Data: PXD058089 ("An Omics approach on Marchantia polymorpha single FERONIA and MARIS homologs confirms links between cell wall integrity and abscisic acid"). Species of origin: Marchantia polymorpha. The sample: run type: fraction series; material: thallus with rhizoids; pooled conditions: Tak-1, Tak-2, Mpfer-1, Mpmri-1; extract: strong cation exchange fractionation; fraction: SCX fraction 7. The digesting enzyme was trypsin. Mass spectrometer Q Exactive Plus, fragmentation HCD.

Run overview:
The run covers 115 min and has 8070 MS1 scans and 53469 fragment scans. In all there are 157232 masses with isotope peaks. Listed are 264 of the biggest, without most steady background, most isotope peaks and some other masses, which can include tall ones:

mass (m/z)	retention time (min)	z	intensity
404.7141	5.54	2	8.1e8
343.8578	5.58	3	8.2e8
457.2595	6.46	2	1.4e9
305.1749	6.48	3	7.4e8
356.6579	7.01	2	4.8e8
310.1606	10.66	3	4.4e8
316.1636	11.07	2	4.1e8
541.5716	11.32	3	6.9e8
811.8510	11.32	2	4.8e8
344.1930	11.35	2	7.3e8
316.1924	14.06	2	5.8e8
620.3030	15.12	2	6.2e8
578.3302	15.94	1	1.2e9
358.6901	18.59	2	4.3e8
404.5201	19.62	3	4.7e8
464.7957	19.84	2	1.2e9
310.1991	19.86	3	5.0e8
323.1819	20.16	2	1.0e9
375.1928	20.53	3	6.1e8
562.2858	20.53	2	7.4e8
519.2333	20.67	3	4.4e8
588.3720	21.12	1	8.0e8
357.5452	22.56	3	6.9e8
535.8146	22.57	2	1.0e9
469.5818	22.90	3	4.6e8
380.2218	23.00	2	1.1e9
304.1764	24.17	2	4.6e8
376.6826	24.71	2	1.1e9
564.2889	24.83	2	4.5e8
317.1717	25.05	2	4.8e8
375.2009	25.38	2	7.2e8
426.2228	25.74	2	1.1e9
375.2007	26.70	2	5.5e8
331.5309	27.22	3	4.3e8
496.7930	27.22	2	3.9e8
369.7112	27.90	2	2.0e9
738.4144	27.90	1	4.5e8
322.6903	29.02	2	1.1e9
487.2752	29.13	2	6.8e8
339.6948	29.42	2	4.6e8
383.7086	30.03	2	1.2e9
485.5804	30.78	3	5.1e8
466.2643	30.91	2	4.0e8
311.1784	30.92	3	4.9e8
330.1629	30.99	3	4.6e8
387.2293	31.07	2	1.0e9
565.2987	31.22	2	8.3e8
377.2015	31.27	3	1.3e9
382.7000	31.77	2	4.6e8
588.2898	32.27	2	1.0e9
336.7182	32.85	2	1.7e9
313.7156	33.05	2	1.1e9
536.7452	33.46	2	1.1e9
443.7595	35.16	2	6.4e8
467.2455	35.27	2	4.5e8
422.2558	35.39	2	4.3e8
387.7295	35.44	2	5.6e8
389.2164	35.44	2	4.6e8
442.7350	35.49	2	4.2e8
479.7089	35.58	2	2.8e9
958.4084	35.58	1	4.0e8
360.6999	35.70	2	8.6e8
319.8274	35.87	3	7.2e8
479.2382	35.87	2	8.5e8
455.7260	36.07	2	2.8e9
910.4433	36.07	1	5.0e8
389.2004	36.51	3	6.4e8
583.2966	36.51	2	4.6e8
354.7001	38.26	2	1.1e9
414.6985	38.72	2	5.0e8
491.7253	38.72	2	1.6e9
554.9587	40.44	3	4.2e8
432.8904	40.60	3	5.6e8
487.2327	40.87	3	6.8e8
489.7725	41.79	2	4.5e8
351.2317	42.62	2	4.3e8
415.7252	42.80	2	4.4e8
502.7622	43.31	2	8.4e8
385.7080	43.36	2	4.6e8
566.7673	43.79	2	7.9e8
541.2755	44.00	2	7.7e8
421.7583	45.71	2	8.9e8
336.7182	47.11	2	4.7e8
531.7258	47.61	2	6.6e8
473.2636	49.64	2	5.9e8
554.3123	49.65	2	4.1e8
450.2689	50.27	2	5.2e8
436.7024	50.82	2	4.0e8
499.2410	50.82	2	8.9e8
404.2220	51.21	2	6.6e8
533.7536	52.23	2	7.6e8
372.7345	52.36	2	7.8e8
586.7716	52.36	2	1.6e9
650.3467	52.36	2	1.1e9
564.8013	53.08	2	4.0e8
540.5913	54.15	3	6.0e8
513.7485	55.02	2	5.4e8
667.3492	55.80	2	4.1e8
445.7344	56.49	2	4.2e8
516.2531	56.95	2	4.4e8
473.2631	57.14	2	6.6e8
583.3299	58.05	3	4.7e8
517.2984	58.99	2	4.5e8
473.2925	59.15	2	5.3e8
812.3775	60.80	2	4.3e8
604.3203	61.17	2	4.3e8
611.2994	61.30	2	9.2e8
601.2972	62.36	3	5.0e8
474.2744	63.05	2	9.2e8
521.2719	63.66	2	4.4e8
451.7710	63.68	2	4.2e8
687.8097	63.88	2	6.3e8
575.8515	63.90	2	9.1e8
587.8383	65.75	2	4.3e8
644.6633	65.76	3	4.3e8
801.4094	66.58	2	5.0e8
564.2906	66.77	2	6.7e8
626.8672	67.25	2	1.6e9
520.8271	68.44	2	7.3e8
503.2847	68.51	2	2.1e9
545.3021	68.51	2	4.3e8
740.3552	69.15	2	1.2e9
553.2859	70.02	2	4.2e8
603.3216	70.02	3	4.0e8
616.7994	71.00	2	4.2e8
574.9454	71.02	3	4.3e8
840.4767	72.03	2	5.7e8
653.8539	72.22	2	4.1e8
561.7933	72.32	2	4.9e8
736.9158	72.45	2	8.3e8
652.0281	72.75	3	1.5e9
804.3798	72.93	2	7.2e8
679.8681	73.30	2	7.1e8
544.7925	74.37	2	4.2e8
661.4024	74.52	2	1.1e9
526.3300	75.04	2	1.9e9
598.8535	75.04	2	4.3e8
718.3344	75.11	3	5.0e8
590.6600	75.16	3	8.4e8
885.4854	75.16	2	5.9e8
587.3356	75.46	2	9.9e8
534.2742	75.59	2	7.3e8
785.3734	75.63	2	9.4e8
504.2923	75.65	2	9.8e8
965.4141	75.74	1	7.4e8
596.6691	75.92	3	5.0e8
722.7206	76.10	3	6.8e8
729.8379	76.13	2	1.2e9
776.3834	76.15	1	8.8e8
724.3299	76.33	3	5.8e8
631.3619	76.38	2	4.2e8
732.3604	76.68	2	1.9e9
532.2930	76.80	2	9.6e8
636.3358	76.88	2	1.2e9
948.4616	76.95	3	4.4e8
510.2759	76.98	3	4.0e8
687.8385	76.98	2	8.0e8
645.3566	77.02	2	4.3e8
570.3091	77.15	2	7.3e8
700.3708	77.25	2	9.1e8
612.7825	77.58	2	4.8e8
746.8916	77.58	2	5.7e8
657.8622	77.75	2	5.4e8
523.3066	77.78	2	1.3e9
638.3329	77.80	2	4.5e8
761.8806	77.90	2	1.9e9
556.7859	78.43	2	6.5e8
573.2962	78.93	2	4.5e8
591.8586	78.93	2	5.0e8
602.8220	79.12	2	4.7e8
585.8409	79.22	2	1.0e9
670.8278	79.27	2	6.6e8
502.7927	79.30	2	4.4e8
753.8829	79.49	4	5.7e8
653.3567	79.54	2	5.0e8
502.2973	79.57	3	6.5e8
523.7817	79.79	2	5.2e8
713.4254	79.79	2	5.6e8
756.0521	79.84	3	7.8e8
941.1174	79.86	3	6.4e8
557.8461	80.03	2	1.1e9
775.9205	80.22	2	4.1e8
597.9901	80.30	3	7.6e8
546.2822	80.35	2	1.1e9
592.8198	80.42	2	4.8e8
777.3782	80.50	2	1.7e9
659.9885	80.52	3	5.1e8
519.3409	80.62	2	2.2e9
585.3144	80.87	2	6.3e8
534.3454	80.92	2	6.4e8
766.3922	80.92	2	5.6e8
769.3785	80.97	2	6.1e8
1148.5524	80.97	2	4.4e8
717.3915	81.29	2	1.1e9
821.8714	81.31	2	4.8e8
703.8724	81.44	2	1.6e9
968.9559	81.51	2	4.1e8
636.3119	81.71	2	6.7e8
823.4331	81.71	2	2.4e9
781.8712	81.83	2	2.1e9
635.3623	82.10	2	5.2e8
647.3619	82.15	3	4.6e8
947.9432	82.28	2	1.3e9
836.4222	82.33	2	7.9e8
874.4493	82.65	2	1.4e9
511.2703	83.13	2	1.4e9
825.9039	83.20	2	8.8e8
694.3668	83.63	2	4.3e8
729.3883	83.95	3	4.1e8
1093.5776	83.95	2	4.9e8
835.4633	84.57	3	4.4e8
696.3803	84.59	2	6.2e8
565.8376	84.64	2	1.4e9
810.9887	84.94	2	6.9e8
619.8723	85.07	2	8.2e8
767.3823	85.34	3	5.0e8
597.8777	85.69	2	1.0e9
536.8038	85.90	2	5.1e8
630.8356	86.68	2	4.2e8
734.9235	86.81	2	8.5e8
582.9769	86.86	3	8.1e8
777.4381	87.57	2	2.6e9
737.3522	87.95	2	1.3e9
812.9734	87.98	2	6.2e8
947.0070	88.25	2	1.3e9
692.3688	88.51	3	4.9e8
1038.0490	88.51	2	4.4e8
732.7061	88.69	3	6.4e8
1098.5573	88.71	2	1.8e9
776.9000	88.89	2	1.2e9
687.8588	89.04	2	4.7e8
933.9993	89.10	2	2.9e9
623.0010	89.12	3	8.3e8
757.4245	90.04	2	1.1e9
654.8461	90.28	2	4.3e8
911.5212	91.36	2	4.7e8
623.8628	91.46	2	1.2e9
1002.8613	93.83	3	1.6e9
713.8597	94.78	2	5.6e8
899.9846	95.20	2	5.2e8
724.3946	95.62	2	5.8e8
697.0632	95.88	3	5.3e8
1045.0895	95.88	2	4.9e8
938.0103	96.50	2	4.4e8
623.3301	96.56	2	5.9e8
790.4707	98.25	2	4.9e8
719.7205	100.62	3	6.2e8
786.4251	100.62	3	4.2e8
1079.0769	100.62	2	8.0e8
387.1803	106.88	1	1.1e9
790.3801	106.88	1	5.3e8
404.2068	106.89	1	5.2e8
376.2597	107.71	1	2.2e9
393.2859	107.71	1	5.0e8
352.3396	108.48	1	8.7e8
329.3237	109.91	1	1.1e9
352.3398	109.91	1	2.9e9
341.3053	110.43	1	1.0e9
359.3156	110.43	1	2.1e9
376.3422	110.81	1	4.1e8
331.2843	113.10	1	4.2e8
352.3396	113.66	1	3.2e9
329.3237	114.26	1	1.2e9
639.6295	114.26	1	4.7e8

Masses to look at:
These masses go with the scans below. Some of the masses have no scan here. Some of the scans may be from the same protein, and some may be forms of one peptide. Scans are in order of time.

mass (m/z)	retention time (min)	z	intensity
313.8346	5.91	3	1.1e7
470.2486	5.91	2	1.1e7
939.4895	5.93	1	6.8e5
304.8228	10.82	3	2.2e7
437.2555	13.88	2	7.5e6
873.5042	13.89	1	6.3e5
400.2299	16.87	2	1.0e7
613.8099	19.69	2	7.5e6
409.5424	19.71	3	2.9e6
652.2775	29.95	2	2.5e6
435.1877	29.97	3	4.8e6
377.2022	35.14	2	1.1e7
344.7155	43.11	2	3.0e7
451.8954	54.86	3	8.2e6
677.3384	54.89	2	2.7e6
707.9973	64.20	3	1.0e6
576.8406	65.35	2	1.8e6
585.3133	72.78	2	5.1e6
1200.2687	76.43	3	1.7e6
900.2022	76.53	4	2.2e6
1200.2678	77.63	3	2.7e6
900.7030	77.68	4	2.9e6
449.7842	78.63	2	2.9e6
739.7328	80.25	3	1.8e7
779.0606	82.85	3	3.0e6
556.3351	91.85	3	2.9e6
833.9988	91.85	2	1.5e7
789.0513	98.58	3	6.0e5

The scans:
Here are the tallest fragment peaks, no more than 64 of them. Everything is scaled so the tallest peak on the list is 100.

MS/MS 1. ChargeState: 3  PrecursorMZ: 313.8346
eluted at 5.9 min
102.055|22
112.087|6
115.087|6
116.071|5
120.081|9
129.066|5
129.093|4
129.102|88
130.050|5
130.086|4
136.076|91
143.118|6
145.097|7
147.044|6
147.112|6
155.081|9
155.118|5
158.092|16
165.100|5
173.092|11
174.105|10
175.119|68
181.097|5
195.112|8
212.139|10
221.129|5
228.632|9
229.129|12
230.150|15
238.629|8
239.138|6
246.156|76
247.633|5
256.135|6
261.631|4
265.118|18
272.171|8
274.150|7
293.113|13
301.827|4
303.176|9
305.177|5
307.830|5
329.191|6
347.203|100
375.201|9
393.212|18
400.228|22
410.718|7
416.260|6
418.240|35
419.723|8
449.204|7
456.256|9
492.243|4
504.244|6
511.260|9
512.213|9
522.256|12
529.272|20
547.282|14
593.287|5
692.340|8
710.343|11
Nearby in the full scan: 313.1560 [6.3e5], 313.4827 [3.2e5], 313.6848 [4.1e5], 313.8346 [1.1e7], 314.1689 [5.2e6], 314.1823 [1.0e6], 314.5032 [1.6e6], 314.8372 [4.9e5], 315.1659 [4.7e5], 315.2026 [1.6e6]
ID: TKYEATAR (firm, 99%)
Assignments:
y3+: 347.203
Y immonium: 136.076
y2+: 246.156
y1+: 175.119
y4+: 418.240
E immonium: 102.055
y4-H2O+: 400.228
y5-H2O+: 529.272
b3+: 393.212
internal YE-CO: 265.118
y1-NH3+: 158.092
b2+: 230.150
y5+: 547.282
internal YE: 293.113
y2-NH3+: 229.129
b4+: 522.256
y6+: 710.343
internal AT: 173.092
y3++: 174.105
b2-H2O+: 212.139
b3-H2O+: 375.201
internal AT-H2O: 155.081
y6-H2O+: 692.340
y7++: 419.723
internal AT-CO: 145.097
y7-H2O++: 410.718
y3-H2O+: 329.191
b4-H2O+: 504.244
R-NH3 immonium: 112.087
precursor-H2O+++: 307.830
b5+: 593.287
y3-H2O++: 165.100
internal KYEA: 492.243
b4++: 261.631

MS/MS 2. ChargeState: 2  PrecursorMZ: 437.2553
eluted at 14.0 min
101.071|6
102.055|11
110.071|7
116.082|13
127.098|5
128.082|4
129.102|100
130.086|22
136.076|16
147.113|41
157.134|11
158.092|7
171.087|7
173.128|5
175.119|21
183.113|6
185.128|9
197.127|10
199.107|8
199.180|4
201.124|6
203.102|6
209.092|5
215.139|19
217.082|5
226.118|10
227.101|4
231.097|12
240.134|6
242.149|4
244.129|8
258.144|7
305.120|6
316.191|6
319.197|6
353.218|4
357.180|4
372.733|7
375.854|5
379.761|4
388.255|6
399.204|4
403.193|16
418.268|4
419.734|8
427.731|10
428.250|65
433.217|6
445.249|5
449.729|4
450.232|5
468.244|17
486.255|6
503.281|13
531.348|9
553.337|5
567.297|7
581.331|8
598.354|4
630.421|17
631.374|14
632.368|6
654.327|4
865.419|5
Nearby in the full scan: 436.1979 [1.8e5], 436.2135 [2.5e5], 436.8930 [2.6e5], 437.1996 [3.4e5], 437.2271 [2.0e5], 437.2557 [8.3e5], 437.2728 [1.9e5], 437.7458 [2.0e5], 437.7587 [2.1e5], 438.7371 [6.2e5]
ID: ELKDLQK (good, 95%)
Assignments:
y1-H2O+: 129.102
precursor-H2O++: 428.250
y1+: 147.113
y1-NH3+: 130.086
a2+: 215.139
b4-H2O+: 468.244
y5+: 631.374
y4+: 503.281
a1+: 102.055
b5-H2O+: 581.331
y6++: 372.733
y2-NH3+: 258.144
y3+: 388.255
y5++: 316.191
Q immonium: 101.071
b4+: 486.255
b3-H2O+: 353.218
Another precursor seems to contribute: DKVIVATK, 2+, precursor 437.27. Ions: b2+ 244.129, y3+ 319.197, y4+ 418.268, y5+ 531.348, y6+ 630.421

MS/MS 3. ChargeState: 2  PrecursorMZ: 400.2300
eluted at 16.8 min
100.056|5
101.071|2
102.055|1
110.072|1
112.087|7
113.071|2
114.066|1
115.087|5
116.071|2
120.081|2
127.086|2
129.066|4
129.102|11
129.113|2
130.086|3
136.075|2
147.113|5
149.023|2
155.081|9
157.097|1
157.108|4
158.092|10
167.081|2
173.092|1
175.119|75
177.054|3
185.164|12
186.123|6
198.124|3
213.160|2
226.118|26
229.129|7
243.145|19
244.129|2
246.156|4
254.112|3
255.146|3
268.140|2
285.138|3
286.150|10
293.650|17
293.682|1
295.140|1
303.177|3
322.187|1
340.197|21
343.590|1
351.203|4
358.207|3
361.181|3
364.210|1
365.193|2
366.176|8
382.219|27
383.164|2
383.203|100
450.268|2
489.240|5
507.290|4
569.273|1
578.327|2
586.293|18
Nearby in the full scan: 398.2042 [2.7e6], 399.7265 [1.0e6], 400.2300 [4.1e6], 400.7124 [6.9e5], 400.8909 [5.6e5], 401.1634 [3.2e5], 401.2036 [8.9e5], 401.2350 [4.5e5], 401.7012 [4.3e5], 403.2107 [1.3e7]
ID: none found

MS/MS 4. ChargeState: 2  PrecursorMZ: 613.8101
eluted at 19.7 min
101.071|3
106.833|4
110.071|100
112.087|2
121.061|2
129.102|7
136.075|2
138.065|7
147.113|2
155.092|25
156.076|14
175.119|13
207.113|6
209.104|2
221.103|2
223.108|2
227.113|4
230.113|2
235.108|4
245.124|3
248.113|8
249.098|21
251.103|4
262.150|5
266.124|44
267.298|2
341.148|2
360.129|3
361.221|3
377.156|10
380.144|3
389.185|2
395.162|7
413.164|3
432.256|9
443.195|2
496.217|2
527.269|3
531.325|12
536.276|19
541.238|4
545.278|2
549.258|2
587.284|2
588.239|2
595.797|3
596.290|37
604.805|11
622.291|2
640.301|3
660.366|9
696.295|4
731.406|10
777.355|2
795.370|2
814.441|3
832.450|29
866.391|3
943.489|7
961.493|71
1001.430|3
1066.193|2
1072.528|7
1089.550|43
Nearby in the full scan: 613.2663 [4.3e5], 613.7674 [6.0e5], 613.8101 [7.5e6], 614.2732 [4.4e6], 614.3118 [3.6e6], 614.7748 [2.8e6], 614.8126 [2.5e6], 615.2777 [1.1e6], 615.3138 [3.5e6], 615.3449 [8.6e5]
ID: HQETAEVAVSR (firm, 99%)
Assignments:
H immonium: 110.071
y9+: 961.493
b2+: 266.124
y10+: 1089.550
y8+: 832.450
b2-NH3+: 249.098
y10-H2O++: 536.276
y1+: 175.119
y5+: 531.325
precursor-H2O++: 604.805
b3-H2O+: 377.156
y7+: 731.406
y6+: 660.366
y4+: 432.256
b2-H2O+: 248.113
b3+: 395.162
y10-NH3+: 1072.528
y9-H2O+: 943.489
y2+: 262.150
b6+: 696.295
y2-NH3+: 245.124
b8+: 866.391
y3+: 361.221
y8-H2O+: 814.441
Q immonium: 101.071
b7-H2O+: 777.355
y10++: 545.278
b7+: 795.370
b4+: 496.217
R-NH3 immonium: 112.087

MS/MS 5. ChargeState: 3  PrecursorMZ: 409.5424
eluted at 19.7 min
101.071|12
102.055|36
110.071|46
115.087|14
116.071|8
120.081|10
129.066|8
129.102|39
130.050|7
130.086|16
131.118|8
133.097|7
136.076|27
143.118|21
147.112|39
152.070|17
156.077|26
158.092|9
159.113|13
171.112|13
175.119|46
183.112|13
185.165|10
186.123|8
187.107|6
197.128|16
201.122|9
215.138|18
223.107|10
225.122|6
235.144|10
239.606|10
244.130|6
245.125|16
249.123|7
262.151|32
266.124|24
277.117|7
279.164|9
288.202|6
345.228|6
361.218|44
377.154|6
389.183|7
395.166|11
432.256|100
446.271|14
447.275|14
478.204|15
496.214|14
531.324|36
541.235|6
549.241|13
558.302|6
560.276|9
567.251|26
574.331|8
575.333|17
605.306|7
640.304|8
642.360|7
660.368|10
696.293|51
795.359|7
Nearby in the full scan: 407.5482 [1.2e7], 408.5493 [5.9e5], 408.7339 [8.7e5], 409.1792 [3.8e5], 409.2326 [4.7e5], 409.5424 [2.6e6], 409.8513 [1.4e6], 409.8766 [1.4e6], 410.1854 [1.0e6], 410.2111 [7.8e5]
The same neutral mass as scan 4, at another charge and at about the same time. The peaks in common include that scan's b6+, b7+, y1+, y2+, y3+, y4+, y5+ and y6+.
ID: HQETAEVAVSR (firm, 99%)
Assignments:
y4+: 432.256
b6+: 696.293
H immonium: 110.071
y1+: 175.119
y3+: 361.218
E immonium: 102.055
y5+: 531.324
y2+: 262.151
b5+: 567.251
b2+: 266.124
internal VA-CO: 143.118
y2-NH3+: 245.125
b4-H2O+: 478.204
b4+: 496.214
internal VA: 171.112
internal VS-CO: 159.113
b5-H2O+: 549.241
Q immonium: 101.071
b3+: 395.166
b4-H2O++: 239.606
y6+: 660.368
y1-NH3+: 158.092
b7-H2O++: 389.183
b7+: 795.359
y6-H2O+: 642.360
internal VS: 187.107
b3-H2O+: 377.154

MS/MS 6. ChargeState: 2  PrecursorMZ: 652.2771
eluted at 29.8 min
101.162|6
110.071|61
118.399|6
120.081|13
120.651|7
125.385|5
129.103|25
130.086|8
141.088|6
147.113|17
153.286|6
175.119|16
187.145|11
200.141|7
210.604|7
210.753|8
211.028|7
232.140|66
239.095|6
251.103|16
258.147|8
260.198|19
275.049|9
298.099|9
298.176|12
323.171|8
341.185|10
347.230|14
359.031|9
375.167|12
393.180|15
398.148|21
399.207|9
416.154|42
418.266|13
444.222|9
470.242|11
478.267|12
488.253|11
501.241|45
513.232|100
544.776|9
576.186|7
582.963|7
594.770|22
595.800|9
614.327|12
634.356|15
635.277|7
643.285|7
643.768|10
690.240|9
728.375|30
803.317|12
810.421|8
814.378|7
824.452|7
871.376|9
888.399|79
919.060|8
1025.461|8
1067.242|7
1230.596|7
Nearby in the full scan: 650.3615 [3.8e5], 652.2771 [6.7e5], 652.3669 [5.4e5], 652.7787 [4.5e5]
ID: DYHC(+57.02)NLGPDGR (firm, 99%)
Assignments:
y9++: 513.232
y8+: 888.399
y2+: 232.140
H immonium: 110.071
y5+: 501.241
b3+: 416.154
y7+: 728.375
y10++: 594.770
b3-H2O+: 398.148
a2+: 251.103
y1+: 175.119
y6+: 614.327
b6+: 803.317
precursor-NH3++: 643.768
internal HC(+57.02): 298.099
y8-NH3+: 871.376
y4+: 444.222
b5+: 690.240
y9+: 1025.461
precursor-H2O++: 643.285
b4+: 576.186

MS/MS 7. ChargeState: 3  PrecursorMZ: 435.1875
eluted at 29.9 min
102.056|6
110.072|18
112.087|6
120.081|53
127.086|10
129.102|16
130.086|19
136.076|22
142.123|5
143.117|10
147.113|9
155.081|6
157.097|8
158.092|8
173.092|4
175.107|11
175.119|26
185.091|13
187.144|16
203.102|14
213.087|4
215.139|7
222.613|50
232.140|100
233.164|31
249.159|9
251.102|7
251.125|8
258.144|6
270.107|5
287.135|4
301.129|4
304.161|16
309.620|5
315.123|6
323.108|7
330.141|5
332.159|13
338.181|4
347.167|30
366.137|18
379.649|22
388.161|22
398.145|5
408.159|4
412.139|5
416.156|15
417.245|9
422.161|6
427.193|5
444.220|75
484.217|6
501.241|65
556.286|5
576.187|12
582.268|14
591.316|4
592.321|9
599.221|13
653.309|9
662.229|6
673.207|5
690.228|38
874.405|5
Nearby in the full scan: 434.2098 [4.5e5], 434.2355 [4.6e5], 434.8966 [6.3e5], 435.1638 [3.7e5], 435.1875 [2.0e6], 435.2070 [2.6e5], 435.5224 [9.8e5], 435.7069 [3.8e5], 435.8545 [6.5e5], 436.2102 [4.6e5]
Same neutral mass as scan 6, in a different charge state and at about the same time. Recurring here: that scan's b3+, b4+, b5+, y1+, y2+, y4+ and y5+.
ID: DYHC(+57.02)NLGPDGR (firm, 99%)
Assignments:
y2+: 232.140
y4+: 444.220
y5+: 501.241
y4++: 222.613
b5+: 690.228
y3+: 347.167
y1+: 175.119
a3+: 388.161
Y immonium: 136.076
H immonium: 110.072
b3+: 416.156
internal PD-CO: 185.091
b4+: 576.187
internal GP-CO: 127.086
y1-NH3+: 158.092
y5++: 251.125
a2+: 251.102
R-NH3 immonium: 112.087
b7-NH3++: 422.161
y5-NH3+: 484.217
internal GP: 155.081
a5+: 662.229
b5-NH3+: 673.207
b3-H2O+: 398.145
internal GPD: 270.107
y3-NH3+: 330.141
internal HC(+57.02)N: 412.139
y4-NH3+: 427.193
internal PD: 213.087
internal YH: 301.129

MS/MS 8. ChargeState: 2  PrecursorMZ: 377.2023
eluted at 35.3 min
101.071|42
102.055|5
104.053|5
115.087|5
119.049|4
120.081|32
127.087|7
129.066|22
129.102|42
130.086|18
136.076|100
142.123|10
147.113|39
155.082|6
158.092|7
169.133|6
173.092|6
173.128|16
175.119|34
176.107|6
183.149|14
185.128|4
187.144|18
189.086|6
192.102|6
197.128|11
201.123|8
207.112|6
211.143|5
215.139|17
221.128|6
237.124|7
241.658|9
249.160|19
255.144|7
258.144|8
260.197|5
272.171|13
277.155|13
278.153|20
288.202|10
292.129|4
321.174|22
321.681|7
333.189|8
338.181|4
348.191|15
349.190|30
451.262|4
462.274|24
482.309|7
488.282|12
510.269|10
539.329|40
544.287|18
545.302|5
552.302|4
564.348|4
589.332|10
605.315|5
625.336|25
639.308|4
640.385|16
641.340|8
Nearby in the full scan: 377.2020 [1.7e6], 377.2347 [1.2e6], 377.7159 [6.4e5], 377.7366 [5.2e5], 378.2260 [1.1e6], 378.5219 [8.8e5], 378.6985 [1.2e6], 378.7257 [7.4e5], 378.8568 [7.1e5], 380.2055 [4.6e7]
ID: GAYLAMK (firm, 98%)
Assignments:
Y immonium: 136.076
a2+: 101.071
y1-H2O+: 129.102
y1+: 147.113
y3+: 349.190
y5+: 625.336
y4+: 462.274
b2+: 129.066
y2+: 278.153
y1-NH3+: 130.086
internal AYL: 348.191
M immonium: 104.053
b3+: 292.129

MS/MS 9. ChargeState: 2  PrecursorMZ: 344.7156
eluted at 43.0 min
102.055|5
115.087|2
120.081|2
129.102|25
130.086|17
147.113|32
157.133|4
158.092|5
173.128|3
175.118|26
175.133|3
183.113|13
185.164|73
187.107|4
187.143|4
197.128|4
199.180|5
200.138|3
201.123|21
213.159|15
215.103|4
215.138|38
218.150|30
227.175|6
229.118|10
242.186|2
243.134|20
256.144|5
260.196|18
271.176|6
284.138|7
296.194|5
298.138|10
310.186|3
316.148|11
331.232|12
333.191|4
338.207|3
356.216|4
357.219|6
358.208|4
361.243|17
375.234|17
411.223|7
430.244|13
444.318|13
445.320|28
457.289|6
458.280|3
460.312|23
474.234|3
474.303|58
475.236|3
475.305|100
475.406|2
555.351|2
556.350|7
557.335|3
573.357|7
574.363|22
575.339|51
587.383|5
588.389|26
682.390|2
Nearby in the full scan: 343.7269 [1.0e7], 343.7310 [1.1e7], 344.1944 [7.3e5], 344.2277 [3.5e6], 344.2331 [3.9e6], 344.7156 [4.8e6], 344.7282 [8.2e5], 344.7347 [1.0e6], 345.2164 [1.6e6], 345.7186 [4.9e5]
ID: not identified

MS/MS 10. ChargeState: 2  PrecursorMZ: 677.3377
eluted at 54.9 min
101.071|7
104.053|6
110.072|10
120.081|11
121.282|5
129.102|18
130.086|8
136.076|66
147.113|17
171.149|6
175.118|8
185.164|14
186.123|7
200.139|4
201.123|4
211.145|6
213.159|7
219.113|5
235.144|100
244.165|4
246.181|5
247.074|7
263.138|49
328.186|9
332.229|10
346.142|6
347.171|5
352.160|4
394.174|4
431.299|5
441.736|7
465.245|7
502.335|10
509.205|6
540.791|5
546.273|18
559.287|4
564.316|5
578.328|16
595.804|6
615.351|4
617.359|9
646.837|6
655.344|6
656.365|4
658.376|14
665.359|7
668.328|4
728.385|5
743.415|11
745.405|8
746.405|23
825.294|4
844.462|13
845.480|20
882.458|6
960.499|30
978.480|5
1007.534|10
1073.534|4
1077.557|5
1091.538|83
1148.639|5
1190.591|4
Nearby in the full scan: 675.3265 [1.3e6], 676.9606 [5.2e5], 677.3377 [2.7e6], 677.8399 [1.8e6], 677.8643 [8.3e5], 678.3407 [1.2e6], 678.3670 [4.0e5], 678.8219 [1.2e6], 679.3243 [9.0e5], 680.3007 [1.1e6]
ID: YVMDVEDAVGKK (firm, 99%)
Assignments:
a2+: 235.144
y10+: 1091.538
Y immonium: 136.076
b2+: 263.138
y9+: 960.499
y7+: 746.405
y8+: 845.480
y1-H2O+: 129.102
y10++: 546.273
y1+: 147.113
y3+: 332.229
y5+: 502.335
y6+: 617.359
y1-NH3+: 130.086
internal GK: 186.123
internal MD: 247.074
b4+: 509.205
M immonium: 104.053
internal VMD: 346.142
y11++: 595.804
y4+: 431.299
y7-H2O+: 728.385
precursor-H2O++: 668.328
b3+: 394.174
y10-H2O+: 1073.534

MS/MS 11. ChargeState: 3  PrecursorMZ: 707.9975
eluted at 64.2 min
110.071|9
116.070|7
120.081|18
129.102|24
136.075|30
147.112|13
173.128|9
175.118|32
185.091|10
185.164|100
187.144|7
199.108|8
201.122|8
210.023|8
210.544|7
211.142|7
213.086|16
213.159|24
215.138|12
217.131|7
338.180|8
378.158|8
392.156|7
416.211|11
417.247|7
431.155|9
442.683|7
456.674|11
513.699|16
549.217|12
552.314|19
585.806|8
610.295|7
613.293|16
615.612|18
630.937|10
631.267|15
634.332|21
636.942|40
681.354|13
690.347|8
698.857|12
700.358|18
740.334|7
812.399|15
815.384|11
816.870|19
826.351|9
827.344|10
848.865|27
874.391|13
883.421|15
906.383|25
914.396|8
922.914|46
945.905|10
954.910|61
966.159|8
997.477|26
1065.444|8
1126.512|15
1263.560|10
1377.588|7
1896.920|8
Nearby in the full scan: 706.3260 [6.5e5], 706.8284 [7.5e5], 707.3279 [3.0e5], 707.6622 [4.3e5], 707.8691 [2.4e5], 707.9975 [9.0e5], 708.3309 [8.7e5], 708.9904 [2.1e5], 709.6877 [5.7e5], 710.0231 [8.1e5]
ID: VIPDAM(+15.99)TNHENAMETLYR via the M+1 peak (firm, 98%)
Assignments:
a2+: 185.164
y16++: 954.910
y16-CH4SO++: 922.914
y16+++: 636.942
y1+: 175.118
Y immonium: 136.075
y14++: 848.865
y8+: 997.477
y15++: 906.383
b2+: 213.159
y4+: 552.314
y14-CH4SO++: 816.870
internal PD: 213.086
y6+: 812.399
y9+: 1126.512
y7+: 883.421
y5+: 681.354
y15-CH4SO++: 874.391
internal TL: 215.138
b15-NH3++: 827.344
y10+: 1263.560
internal PD-CO: 185.091
y16-H2O++: 945.905
H immonium: 110.071
internal PDAM(+15.99): 431.155
y2+: 338.180
internal TL-CO: 187.144
internal IP: 211.142

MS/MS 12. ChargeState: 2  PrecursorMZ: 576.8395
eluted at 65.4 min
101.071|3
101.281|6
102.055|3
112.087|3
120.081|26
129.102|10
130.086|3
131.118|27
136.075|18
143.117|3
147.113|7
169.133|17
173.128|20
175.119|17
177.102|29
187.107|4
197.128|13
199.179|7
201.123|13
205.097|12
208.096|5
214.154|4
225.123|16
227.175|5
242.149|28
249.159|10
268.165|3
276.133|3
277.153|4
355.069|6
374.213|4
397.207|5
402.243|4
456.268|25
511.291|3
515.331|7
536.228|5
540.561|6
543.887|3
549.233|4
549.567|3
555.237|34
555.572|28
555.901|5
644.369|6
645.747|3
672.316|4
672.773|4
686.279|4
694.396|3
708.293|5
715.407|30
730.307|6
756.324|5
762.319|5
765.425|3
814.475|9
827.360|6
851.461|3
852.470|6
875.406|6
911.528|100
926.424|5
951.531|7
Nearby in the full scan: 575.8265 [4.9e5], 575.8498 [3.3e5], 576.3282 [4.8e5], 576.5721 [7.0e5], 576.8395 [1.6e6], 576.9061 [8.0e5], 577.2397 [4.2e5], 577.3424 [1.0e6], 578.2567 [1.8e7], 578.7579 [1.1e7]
ID: LQPVAELVQR (firm, 99%)
Assignments:
y8+: 911.528
y6+: 715.407
b2+: 242.149
y8++: 456.268
y1+: 175.119
b2-NH3+: 225.123
y7+: 814.475
y4+: 515.331
y5+: 644.369
internal PVAE: 397.207
y3+: 402.243
a2+: 214.154
Q immonium: 101.071
y9-H2O++: 511.291
internal PVA: 268.165
R-NH3 immonium: 112.087
E immonium: 102.055

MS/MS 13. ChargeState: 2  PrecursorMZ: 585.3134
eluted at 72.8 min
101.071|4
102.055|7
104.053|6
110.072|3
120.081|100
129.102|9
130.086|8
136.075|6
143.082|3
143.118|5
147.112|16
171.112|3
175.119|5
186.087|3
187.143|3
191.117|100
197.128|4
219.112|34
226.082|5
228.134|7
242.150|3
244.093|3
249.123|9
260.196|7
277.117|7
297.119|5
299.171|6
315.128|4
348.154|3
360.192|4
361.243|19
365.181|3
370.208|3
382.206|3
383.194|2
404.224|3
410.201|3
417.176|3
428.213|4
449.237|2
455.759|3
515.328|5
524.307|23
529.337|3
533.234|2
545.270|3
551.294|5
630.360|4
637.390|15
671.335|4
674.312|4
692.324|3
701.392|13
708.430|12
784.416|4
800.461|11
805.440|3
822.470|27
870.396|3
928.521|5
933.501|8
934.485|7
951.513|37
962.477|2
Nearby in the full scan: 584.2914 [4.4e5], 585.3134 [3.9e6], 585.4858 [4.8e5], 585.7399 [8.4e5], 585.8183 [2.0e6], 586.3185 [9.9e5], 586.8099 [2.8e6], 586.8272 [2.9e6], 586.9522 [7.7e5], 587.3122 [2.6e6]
ID: AFENALYTIK (firm, 99%)
Assignments:
F immonium: 120.081
a2+: 191.117
y8+: 951.513
b2+: 219.112
y7+: 822.470
y4+: 524.307
y3+: 361.243
y1+: 147.112
y5+: 637.390
y6+: 708.430
internal FE-CO: 249.123
y1-H2O+: 129.102
y8-H2O+: 933.501
y1-NH3+: 130.086
y2+: 260.196
internal FE: 277.117
E immonium: 102.055
y8-NH3+: 934.485
internal NAL: 299.171
Y immonium: 136.075
internal ENA-H2O: 297.119
internal EN-H2O: 226.082
internal ENA: 315.128
internal ENAL: 428.213
b3+: 348.154
y7-NH3+: 805.440
internal NA: 186.087
internal EN: 244.093
b5+: 533.234
internal ALYT: 449.237
Another precursor seems to contribute: AAVQVADILNR, 2+, precursor 585.34. Ions: b2+ 143.082, y1+ 175.119, b3+ 242.150, b4+ 370.208, y4+ 515.328, y5+ 630.360, y6+ 701.392, y7+ 800.461, y8+ 928.521

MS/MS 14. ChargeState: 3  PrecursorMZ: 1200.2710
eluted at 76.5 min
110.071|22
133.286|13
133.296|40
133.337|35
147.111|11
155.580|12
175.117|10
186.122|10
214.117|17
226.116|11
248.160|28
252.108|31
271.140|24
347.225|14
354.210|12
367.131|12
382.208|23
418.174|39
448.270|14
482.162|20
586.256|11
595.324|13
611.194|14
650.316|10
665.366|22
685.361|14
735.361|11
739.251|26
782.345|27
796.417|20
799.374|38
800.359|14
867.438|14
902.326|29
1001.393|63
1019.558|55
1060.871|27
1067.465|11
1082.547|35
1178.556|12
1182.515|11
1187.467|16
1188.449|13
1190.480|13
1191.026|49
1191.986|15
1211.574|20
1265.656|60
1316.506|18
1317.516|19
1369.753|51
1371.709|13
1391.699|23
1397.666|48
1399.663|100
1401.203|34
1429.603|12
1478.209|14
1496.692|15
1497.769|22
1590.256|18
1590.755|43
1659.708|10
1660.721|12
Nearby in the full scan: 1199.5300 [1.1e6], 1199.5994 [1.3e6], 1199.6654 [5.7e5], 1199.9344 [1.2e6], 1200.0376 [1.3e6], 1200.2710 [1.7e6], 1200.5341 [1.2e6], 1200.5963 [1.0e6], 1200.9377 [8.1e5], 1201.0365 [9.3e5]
ID: NVGM(+15.99)PQGVPGNPPLGQHGQSMQPGPVPGSLPAGPPAR via the M+2 peak (good, 85%) / none of these (speculative, 15%)
Assignments:
y26++: 1265.656
y11+: 1019.558
y15+: 1369.753
b4+: 418.174
b8+: 799.374
b8-NH3+: 782.345
b3+: 271.140
internal PQGV: 382.208
y7+: 665.366
H immonium: 110.071
b2+: 214.117
internal PAG: 226.116
a2+: 186.122
y1+: 175.117

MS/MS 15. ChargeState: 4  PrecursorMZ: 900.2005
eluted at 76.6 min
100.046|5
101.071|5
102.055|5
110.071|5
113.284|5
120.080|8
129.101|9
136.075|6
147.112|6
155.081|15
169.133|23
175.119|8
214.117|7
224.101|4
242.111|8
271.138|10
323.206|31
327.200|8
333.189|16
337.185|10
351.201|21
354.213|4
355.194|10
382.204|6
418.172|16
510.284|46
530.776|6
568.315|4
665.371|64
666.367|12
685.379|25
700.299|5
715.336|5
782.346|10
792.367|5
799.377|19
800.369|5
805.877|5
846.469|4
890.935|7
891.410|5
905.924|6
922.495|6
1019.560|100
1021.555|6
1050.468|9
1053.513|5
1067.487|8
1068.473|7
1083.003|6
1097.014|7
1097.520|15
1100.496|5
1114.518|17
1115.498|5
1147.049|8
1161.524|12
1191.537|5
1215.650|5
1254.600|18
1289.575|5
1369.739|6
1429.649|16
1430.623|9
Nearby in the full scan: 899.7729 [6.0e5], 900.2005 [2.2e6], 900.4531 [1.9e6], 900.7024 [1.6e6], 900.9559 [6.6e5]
ID: NVGM(+15.99)PQGVPGNPPLGQHGQSMQPGPVPGSLPAGPPAR via the M+1 peak (fair, 80%) / none of these (speculative, 20%)
Assignments:
y11+: 1019.560
y7+: 665.371
y11++: 510.284
y15++: 685.379
internal PGPV: 351.201
b8+: 799.377
b22++: 1114.518
b4+: 418.172
y7++: 333.189
internal PG: 155.081
b8-NH3+: 782.346
internal PGSL: 355.194
b3+: 271.138
b11-NH3+: 1050.468
b11+: 1067.487
y1+: 175.119
internal PGS: 242.111
b2+: 214.117
y10+: 922.495
internal PQGV: 382.204
y15+: 1369.739
Q immonium: 101.071
b7+: 700.299
b24++: 1191.537
H immonium: 110.071
y6+: 568.315
internal PGS-H2O: 224.101

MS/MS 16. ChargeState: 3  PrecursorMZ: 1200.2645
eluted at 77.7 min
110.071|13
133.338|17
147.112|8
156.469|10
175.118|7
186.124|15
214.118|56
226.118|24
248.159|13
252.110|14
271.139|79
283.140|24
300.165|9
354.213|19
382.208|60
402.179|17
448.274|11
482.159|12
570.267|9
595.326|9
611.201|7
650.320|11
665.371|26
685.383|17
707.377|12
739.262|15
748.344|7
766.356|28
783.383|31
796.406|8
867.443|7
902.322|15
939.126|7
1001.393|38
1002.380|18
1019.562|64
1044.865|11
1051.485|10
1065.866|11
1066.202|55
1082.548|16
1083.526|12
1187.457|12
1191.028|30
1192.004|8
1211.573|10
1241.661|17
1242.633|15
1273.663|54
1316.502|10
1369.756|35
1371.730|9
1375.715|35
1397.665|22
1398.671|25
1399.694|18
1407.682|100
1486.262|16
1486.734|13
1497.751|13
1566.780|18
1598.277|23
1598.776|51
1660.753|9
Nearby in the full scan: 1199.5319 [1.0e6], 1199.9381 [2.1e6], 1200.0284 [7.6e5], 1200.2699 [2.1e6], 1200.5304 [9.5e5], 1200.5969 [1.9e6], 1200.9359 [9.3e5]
ID: NVGMPQGVPGN(+0.98)PPLGQHGQSM(+15.99)QPGPVPGSLPAGPPAR via the M+1 peak (tentative, 55%) / NVGMPQGVPGNPPLGQHGQSM(+15.99)QPGPVPGSLPAGPPAR via the M+2 peak (speculative, 10%) / NVGMPQGVPGNPPLGQ(+0.98)HGQSM(+15.99)QPGPVPGSLPAGPPAR via the M+1 peak (speculative, 10%) / NVGMPQGVPGNPPLGQHGQSM(+15.99)Q(+0.98)PGPVPGSLPAGPPAR via the M+1 peak (speculative, 5%) / none of these (speculative, 20%)
Assignments, taking the likeliest candidate:
b3+: 271.139
y11+: 1019.562
internal PQGV: 382.208
b2+: 214.118
y15+: 1369.756
b8+: 783.383
b8-NH3+: 766.356
y7+: 665.371
b15-H2O+: 1398.671
internal PQG: 283.140
internal PQ: 226.118
b4+: 402.179
y15++: 685.383
y22-H2O++: 1082.548
a2+: 186.124
H immonium: 110.071
y1+: 175.118

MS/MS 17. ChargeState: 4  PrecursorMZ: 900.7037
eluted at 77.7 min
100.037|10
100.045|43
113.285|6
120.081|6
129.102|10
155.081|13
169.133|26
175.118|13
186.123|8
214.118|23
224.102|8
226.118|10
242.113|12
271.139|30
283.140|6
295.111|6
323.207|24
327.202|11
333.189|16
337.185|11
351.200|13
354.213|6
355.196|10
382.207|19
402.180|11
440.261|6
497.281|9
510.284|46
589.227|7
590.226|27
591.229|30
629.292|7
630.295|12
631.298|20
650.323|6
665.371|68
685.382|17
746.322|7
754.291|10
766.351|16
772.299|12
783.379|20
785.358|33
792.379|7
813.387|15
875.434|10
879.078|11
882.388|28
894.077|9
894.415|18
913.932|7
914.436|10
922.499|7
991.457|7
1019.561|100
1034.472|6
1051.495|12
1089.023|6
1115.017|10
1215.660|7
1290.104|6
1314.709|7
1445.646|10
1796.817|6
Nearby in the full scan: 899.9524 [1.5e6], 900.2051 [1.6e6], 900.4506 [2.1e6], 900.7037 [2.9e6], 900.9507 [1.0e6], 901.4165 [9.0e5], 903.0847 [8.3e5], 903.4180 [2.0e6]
ID: NVGMPQGVPGNPPLGQHGQSM(+15.99)QPGPVPGSLPAGPPAR via the M+3 peak (fair, 70%) / none of these (speculative, 30%)
Assignments:
y11+: 1019.561
y7+: 665.371
y11++: 510.284
b3+: 271.139
b2+: 214.118
b8+: 783.379
internal PQGV: 382.207
y15++: 685.382
b8-NH3+: 766.351
y7++: 333.189
internal PGPV: 351.200
internal PG: 155.081
y1+: 175.118
internal PGS: 242.113
b11+: 1051.495
b4+: 402.180
internal PGSL: 355.196
internal PQ: 226.118
y5+: 497.281
a2+: 186.123
internal PGS-H2O: 224.102
y10+: 922.499
internal PQG: 283.140
y4+: 440.261
b11-NH3+: 1034.472

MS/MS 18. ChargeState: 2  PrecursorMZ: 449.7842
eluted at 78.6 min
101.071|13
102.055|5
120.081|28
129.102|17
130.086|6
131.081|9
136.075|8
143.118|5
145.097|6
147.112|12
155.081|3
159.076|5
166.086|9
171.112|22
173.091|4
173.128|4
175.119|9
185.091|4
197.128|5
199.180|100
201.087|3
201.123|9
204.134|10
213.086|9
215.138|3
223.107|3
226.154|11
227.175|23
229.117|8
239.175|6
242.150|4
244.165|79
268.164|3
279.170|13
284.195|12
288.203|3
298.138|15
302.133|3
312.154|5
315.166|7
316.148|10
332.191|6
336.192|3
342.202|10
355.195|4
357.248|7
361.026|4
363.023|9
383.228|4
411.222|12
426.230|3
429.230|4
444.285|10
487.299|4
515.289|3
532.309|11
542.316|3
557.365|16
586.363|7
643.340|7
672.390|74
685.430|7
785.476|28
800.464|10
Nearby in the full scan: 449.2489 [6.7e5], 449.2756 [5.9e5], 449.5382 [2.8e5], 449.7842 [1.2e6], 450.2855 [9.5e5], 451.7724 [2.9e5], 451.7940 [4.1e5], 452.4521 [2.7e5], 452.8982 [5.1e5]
ID: LLDISLPK (firm, 99%)
Assignments:
a2+: 199.180
y2+: 244.165
y6+: 672.390
y7+: 785.476
b2+: 227.175
y1-H2O+: 129.102
y5+: 557.365
internal DIS-H2O: 298.138
y1+: 147.112
y2-H2O+: 226.154
internal DIS: 316.148
b3+: 342.202
y4+: 444.285
internal IS: 201.123
internal LD: 229.117
y3+: 357.248
y1-NH3+: 130.086
internal IS-CO: 173.128
b5+: 542.316

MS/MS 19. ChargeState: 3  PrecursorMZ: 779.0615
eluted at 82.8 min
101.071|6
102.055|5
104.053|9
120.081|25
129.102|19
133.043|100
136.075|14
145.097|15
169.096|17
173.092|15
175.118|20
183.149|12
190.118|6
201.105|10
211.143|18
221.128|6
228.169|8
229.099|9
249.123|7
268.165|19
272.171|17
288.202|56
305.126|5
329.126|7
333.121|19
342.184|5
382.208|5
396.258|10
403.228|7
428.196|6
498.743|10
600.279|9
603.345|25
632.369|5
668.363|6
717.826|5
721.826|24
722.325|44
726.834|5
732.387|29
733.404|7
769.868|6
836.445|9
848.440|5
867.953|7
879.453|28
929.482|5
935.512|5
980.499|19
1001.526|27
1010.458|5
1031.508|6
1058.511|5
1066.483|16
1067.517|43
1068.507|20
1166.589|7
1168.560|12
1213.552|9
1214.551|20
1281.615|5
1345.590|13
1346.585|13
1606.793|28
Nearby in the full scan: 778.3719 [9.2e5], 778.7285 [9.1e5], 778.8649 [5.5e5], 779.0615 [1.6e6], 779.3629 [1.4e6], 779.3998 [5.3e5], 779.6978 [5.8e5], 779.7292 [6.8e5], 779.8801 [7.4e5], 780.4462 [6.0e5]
ID: TAC(+57.02)PAVKPEVDVSTFESLDIR via the M+1 peak (firm, 99%)
Assignments:
C(cam) immonium: 133.043
y2+: 288.202
y6+: 732.387
y14+: 1606.793
y7+: 879.453
y18++: 1001.526
y5+: 603.345
F immonium: 120.081
y1+: 175.118
internal PAV: 268.165
y8+: 980.499
b3+: 333.121
internal PA: 169.096
b2+: 173.092
a2+: 145.097
b11+: 1168.560
internal PAVK: 396.258
b6+: 600.279
internal VK: 228.169
y10+: 1166.589
y3+: 403.228
y15++: 867.953
internal AC(+57.02)P: 329.126
internal TF: 249.123
internal TF-CO: 221.128
internal C(+57.02)PAV: 428.196
y11+: 1281.615
a3+: 305.126
E immonium: 102.055

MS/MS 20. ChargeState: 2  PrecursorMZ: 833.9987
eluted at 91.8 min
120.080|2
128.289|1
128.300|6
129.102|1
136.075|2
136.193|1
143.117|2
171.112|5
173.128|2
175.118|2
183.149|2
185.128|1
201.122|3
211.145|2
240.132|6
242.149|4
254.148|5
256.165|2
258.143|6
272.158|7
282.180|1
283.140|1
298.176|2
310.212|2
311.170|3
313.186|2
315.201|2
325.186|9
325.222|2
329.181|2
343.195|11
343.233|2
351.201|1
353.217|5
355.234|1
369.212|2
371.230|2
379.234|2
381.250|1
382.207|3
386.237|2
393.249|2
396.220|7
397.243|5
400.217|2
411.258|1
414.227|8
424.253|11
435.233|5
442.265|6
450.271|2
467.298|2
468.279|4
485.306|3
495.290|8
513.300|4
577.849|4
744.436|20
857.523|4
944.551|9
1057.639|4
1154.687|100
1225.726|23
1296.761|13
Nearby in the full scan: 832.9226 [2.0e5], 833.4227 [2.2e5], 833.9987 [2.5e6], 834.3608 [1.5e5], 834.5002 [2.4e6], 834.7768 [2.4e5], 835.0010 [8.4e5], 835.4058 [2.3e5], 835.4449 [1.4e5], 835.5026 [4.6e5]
ID: VASLAAPLSIPLVYPR (firm, 99%)
Assignments:
y10+: 1154.687
y11+: 1225.726
y6+: 744.436
y12+: 1296.761
b5-H2O+: 424.253
internal ASLA: 343.195
y8+: 944.551
b6-H2O+: 495.290
internal ASL: 272.158
b5+: 442.265
b3+: 258.143
b3-H2O+: 240.132
y3+: 435.233
internal ASL-H2O: 254.148
b2+: 171.112
b4-H2O+: 353.217
b6+: 513.300
y7+: 857.523
y10++: 577.849
y9+: 1057.639
a6+: 485.306
internal SL: 201.122
b4+: 371.230
y1+: 175.118
internal PL: 211.145
internal SL-CO: 173.128
internal PLS: 298.176
a4+: 343.233
internal PLV: 310.212
internal APLS: 369.212
a2+: 143.117
internal PL-CO: 183.149
internal LAA: 256.165
Y immonium: 136.075
internal LA: 185.128
internal APL: 282.180
internal PLSI: 411.258

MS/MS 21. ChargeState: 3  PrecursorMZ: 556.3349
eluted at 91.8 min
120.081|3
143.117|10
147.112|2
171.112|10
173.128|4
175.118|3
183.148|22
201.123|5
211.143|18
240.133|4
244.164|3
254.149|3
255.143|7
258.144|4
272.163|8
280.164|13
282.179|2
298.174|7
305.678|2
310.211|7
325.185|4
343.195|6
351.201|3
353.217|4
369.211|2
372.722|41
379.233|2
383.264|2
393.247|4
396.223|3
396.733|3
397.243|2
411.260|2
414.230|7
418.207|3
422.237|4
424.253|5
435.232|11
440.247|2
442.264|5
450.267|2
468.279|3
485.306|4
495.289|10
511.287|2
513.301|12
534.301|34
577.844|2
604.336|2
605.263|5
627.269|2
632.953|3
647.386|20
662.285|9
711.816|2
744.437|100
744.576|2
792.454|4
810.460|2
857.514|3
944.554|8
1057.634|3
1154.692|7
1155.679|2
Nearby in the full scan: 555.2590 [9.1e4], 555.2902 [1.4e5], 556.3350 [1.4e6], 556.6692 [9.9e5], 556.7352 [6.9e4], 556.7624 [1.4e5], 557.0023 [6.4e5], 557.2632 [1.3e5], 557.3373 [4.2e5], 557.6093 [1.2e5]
The same neutral mass as scan 20, in a different charge state and at about the same time. The peaks in common include scan 20's y1+, y3+, y6+, y7+, y8+, y9+, y10+ and y10++.
ID: VASLAAPLSIPLVYPR (firm, 99%)
Assignments:
y6+: 744.437
y6++: 372.722
y4+: 534.301
internal PL-CO: 183.148
y5+: 647.386
internal PL: 211.143
internal PLS-H2O: 280.164
b6+: 513.301
y3+: 435.232
a2+: 143.117
b6-H2O+: 495.289
b2+: 171.112
y8+: 944.554
y2-NH3+: 255.143
y10+: 1154.692
internal PLS: 298.174
internal PLV: 310.211
internal ASLA: 343.195
b5-H2O+: 424.253
internal SL: 201.123
b5+: 442.264
b9-H2O+: 792.454
internal SL-CO: 173.128
b3+: 258.144
b3-H2O+: 240.133
a6+: 485.306
b4-H2O+: 353.217
y1+: 175.118
y9+: 1057.634
y3-NH3+: 418.207
y7+: 857.514
internal APL: 282.179
y10++: 577.844
b9+: 810.460
internal APLS: 369.211
internal PLSI: 411.260

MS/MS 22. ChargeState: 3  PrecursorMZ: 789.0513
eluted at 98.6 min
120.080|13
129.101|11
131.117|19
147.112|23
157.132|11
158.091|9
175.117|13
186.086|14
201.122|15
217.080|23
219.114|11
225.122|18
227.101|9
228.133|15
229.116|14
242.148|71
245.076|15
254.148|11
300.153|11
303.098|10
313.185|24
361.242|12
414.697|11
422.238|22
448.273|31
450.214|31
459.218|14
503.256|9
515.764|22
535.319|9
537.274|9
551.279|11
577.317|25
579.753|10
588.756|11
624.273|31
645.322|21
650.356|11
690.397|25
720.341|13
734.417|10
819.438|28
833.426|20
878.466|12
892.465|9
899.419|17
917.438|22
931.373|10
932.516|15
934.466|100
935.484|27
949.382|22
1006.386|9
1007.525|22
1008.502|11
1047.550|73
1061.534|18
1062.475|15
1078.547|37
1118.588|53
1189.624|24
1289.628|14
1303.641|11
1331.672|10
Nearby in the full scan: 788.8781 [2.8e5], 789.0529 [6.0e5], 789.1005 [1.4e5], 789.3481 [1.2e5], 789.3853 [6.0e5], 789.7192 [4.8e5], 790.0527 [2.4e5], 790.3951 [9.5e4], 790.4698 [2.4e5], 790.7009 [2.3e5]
ID: no reliable match
Seems to contain ions of: LQAWSDEDLNAALDELESTLK, 3+, precursor 787.72. Ions: y1+ 147.112, b2+ 242.148, b3+ 313.185, y3+ 361.242, y4+ 448.273, y5+ 577.317, y8+ 934.466, y9+ 1047.550, y10+ 1118.588, y11+ 1189.624

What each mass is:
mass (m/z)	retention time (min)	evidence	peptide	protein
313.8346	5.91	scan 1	TKYEATAR	UBC core domain-containing protein (A0A176WFI7)
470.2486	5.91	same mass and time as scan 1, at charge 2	TKYEATAR	UBC core domain-containing protein (A0A176WFI7)
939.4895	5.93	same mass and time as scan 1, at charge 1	TKYEATAR	UBC core domain-containing protein (A0A176WFI7)
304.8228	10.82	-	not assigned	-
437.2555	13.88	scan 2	ELKDLQK	UBC core domain-containing protein (A0A176WFI7)
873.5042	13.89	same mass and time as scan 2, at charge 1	ELKDLQK	UBC core domain-containing protein (A0A176WFI7)
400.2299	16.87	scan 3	not assigned	-
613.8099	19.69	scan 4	HQETAEVAVSR	tRNA-binding domain-containing protein (A0A176WMH6)
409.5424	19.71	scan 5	HQETAEVAVSR	tRNA-binding domain-containing protein (A0A176WMH6)
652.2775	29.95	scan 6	DYHC(+57.02)NLGPDGR	Protein transport protein Sec24-like CEF (A0AAF6BZ51)
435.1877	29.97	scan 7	DYHC(+57.02)NLGPDGR	Protein transport protein Sec24-like CEF (A0AAF6BZ51)
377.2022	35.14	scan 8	GAYLAMK	Protein transport protein Sec24-like CEF (A0AAF6BZ51)
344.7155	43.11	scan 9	not assigned	-
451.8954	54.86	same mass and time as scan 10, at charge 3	YVMDVEDAVGKK	tRNA-binding domain-containing protein (A0A176WMH6)
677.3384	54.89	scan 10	YVMDVEDAVGKK	tRNA-binding domain-containing protein (A0A176WMH6)
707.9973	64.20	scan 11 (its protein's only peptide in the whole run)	VIPDAM(+15.99)TNHENAMETLYR via the M+1 peak	GDSL esterase/lipase (A0A176VME0) (rests on one peptide)
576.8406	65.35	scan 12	LQPVAELVQR	Mediator of RNA polymerase II transcription subunit 14 (A0A2R6WCE6)
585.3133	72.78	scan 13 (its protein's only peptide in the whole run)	AFENALYTIK	GDSL esterase/lipase (A0A176VME0) (rests on one peptide)
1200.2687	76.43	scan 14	NVGM(+15.99)PQGVPGNPPLGQHGQSMQPGPVPGSLPAGPPAR via the M+2 peak	Protein transport protein Sec24-like CEF (A0AAF6BZ51)
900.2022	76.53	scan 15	NVGM(+15.99)PQGVPGNPPLGQHGQSMQPGPVPGSLPAGPPAR via the M+1 peak (uncertain)	Protein transport protein Sec24-like CEF (A0AAF6BZ51), if the peptide is right
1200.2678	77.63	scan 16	NVGMPQGVPGN(+0.98)PPLGQHGQSM(+15.99)QPGPVPGSLPAGPPAR via the M+1 peak (uncertain)	Protein transport protein Sec24-like CEF (A0AAF6BZ51), if the peptide is right
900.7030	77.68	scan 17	NVGMPQGVPGNPPLGQHGQSM(+15.99)QPGPVPGSLPAGPPAR via the M+3 peak (uncertain)	Protein transport protein Sec24-like CEF (A0AAF6BZ51), if the peptide is right
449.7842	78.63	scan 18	LLDISLPK	Mediator of RNA polymerase II transcription subunit 14 (A0A2R6WCE6)
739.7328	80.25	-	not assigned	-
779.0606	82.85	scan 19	TAC(+57.02)PAVKPEVDVSTFESLDIR via the M+1 peak	tRNA-binding domain-containing protein (A0A176WMH6)
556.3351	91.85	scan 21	VASLAAPLSIPLVYPR	Protein transport protein Sec24-like CEF (A0AAF6BZ51)
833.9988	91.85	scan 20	VASLAAPLSIPLVYPR	Protein transport protein Sec24-like CEF (A0AAF6BZ51)
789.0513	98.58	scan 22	not assigned	-

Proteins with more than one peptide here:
- Scans 1 and 2: 2 peptides of UBC core domain-containing protein (AXG93_3943s1270, A0A176WFI7). These scans cover residues 9-15 and 132-139 of its 148 residues.
- Scans 4, 5, 10 and 19: 3 peptides of tRNA-binding domain-containing protein (AXG93_1054s1430, A0A176WMH6). These scans cover residues 68-99 and 147-158 of its 388 residues.
- Scans 6, 7, 8, 14, 20 and 21: 4 peptides of Protein transport protein Sec24-like CEF (Mp_7g13350, A0AAF6BZ51). These scans cover residues 56-92, 515-525, 674-680 and 984-999 of its 1146 residues. Scans 15, 16 and 17 may belong here too.
- Scans 11 and 13: 2 peptides of GDSL esterase/lipase (AXG93_3846s1040, A0A176VME0). These scans cover residues 155-164 and 192-209 of its 399 residues.
- Scans 12 and 18: 2 peptides of Mediator of RNA polymerase II transcription subunit 14 (MARPO_0110s0011, A0A2R6WCE6). These scans cover residues 166-173 and 1943-1952 of its 1978 residues.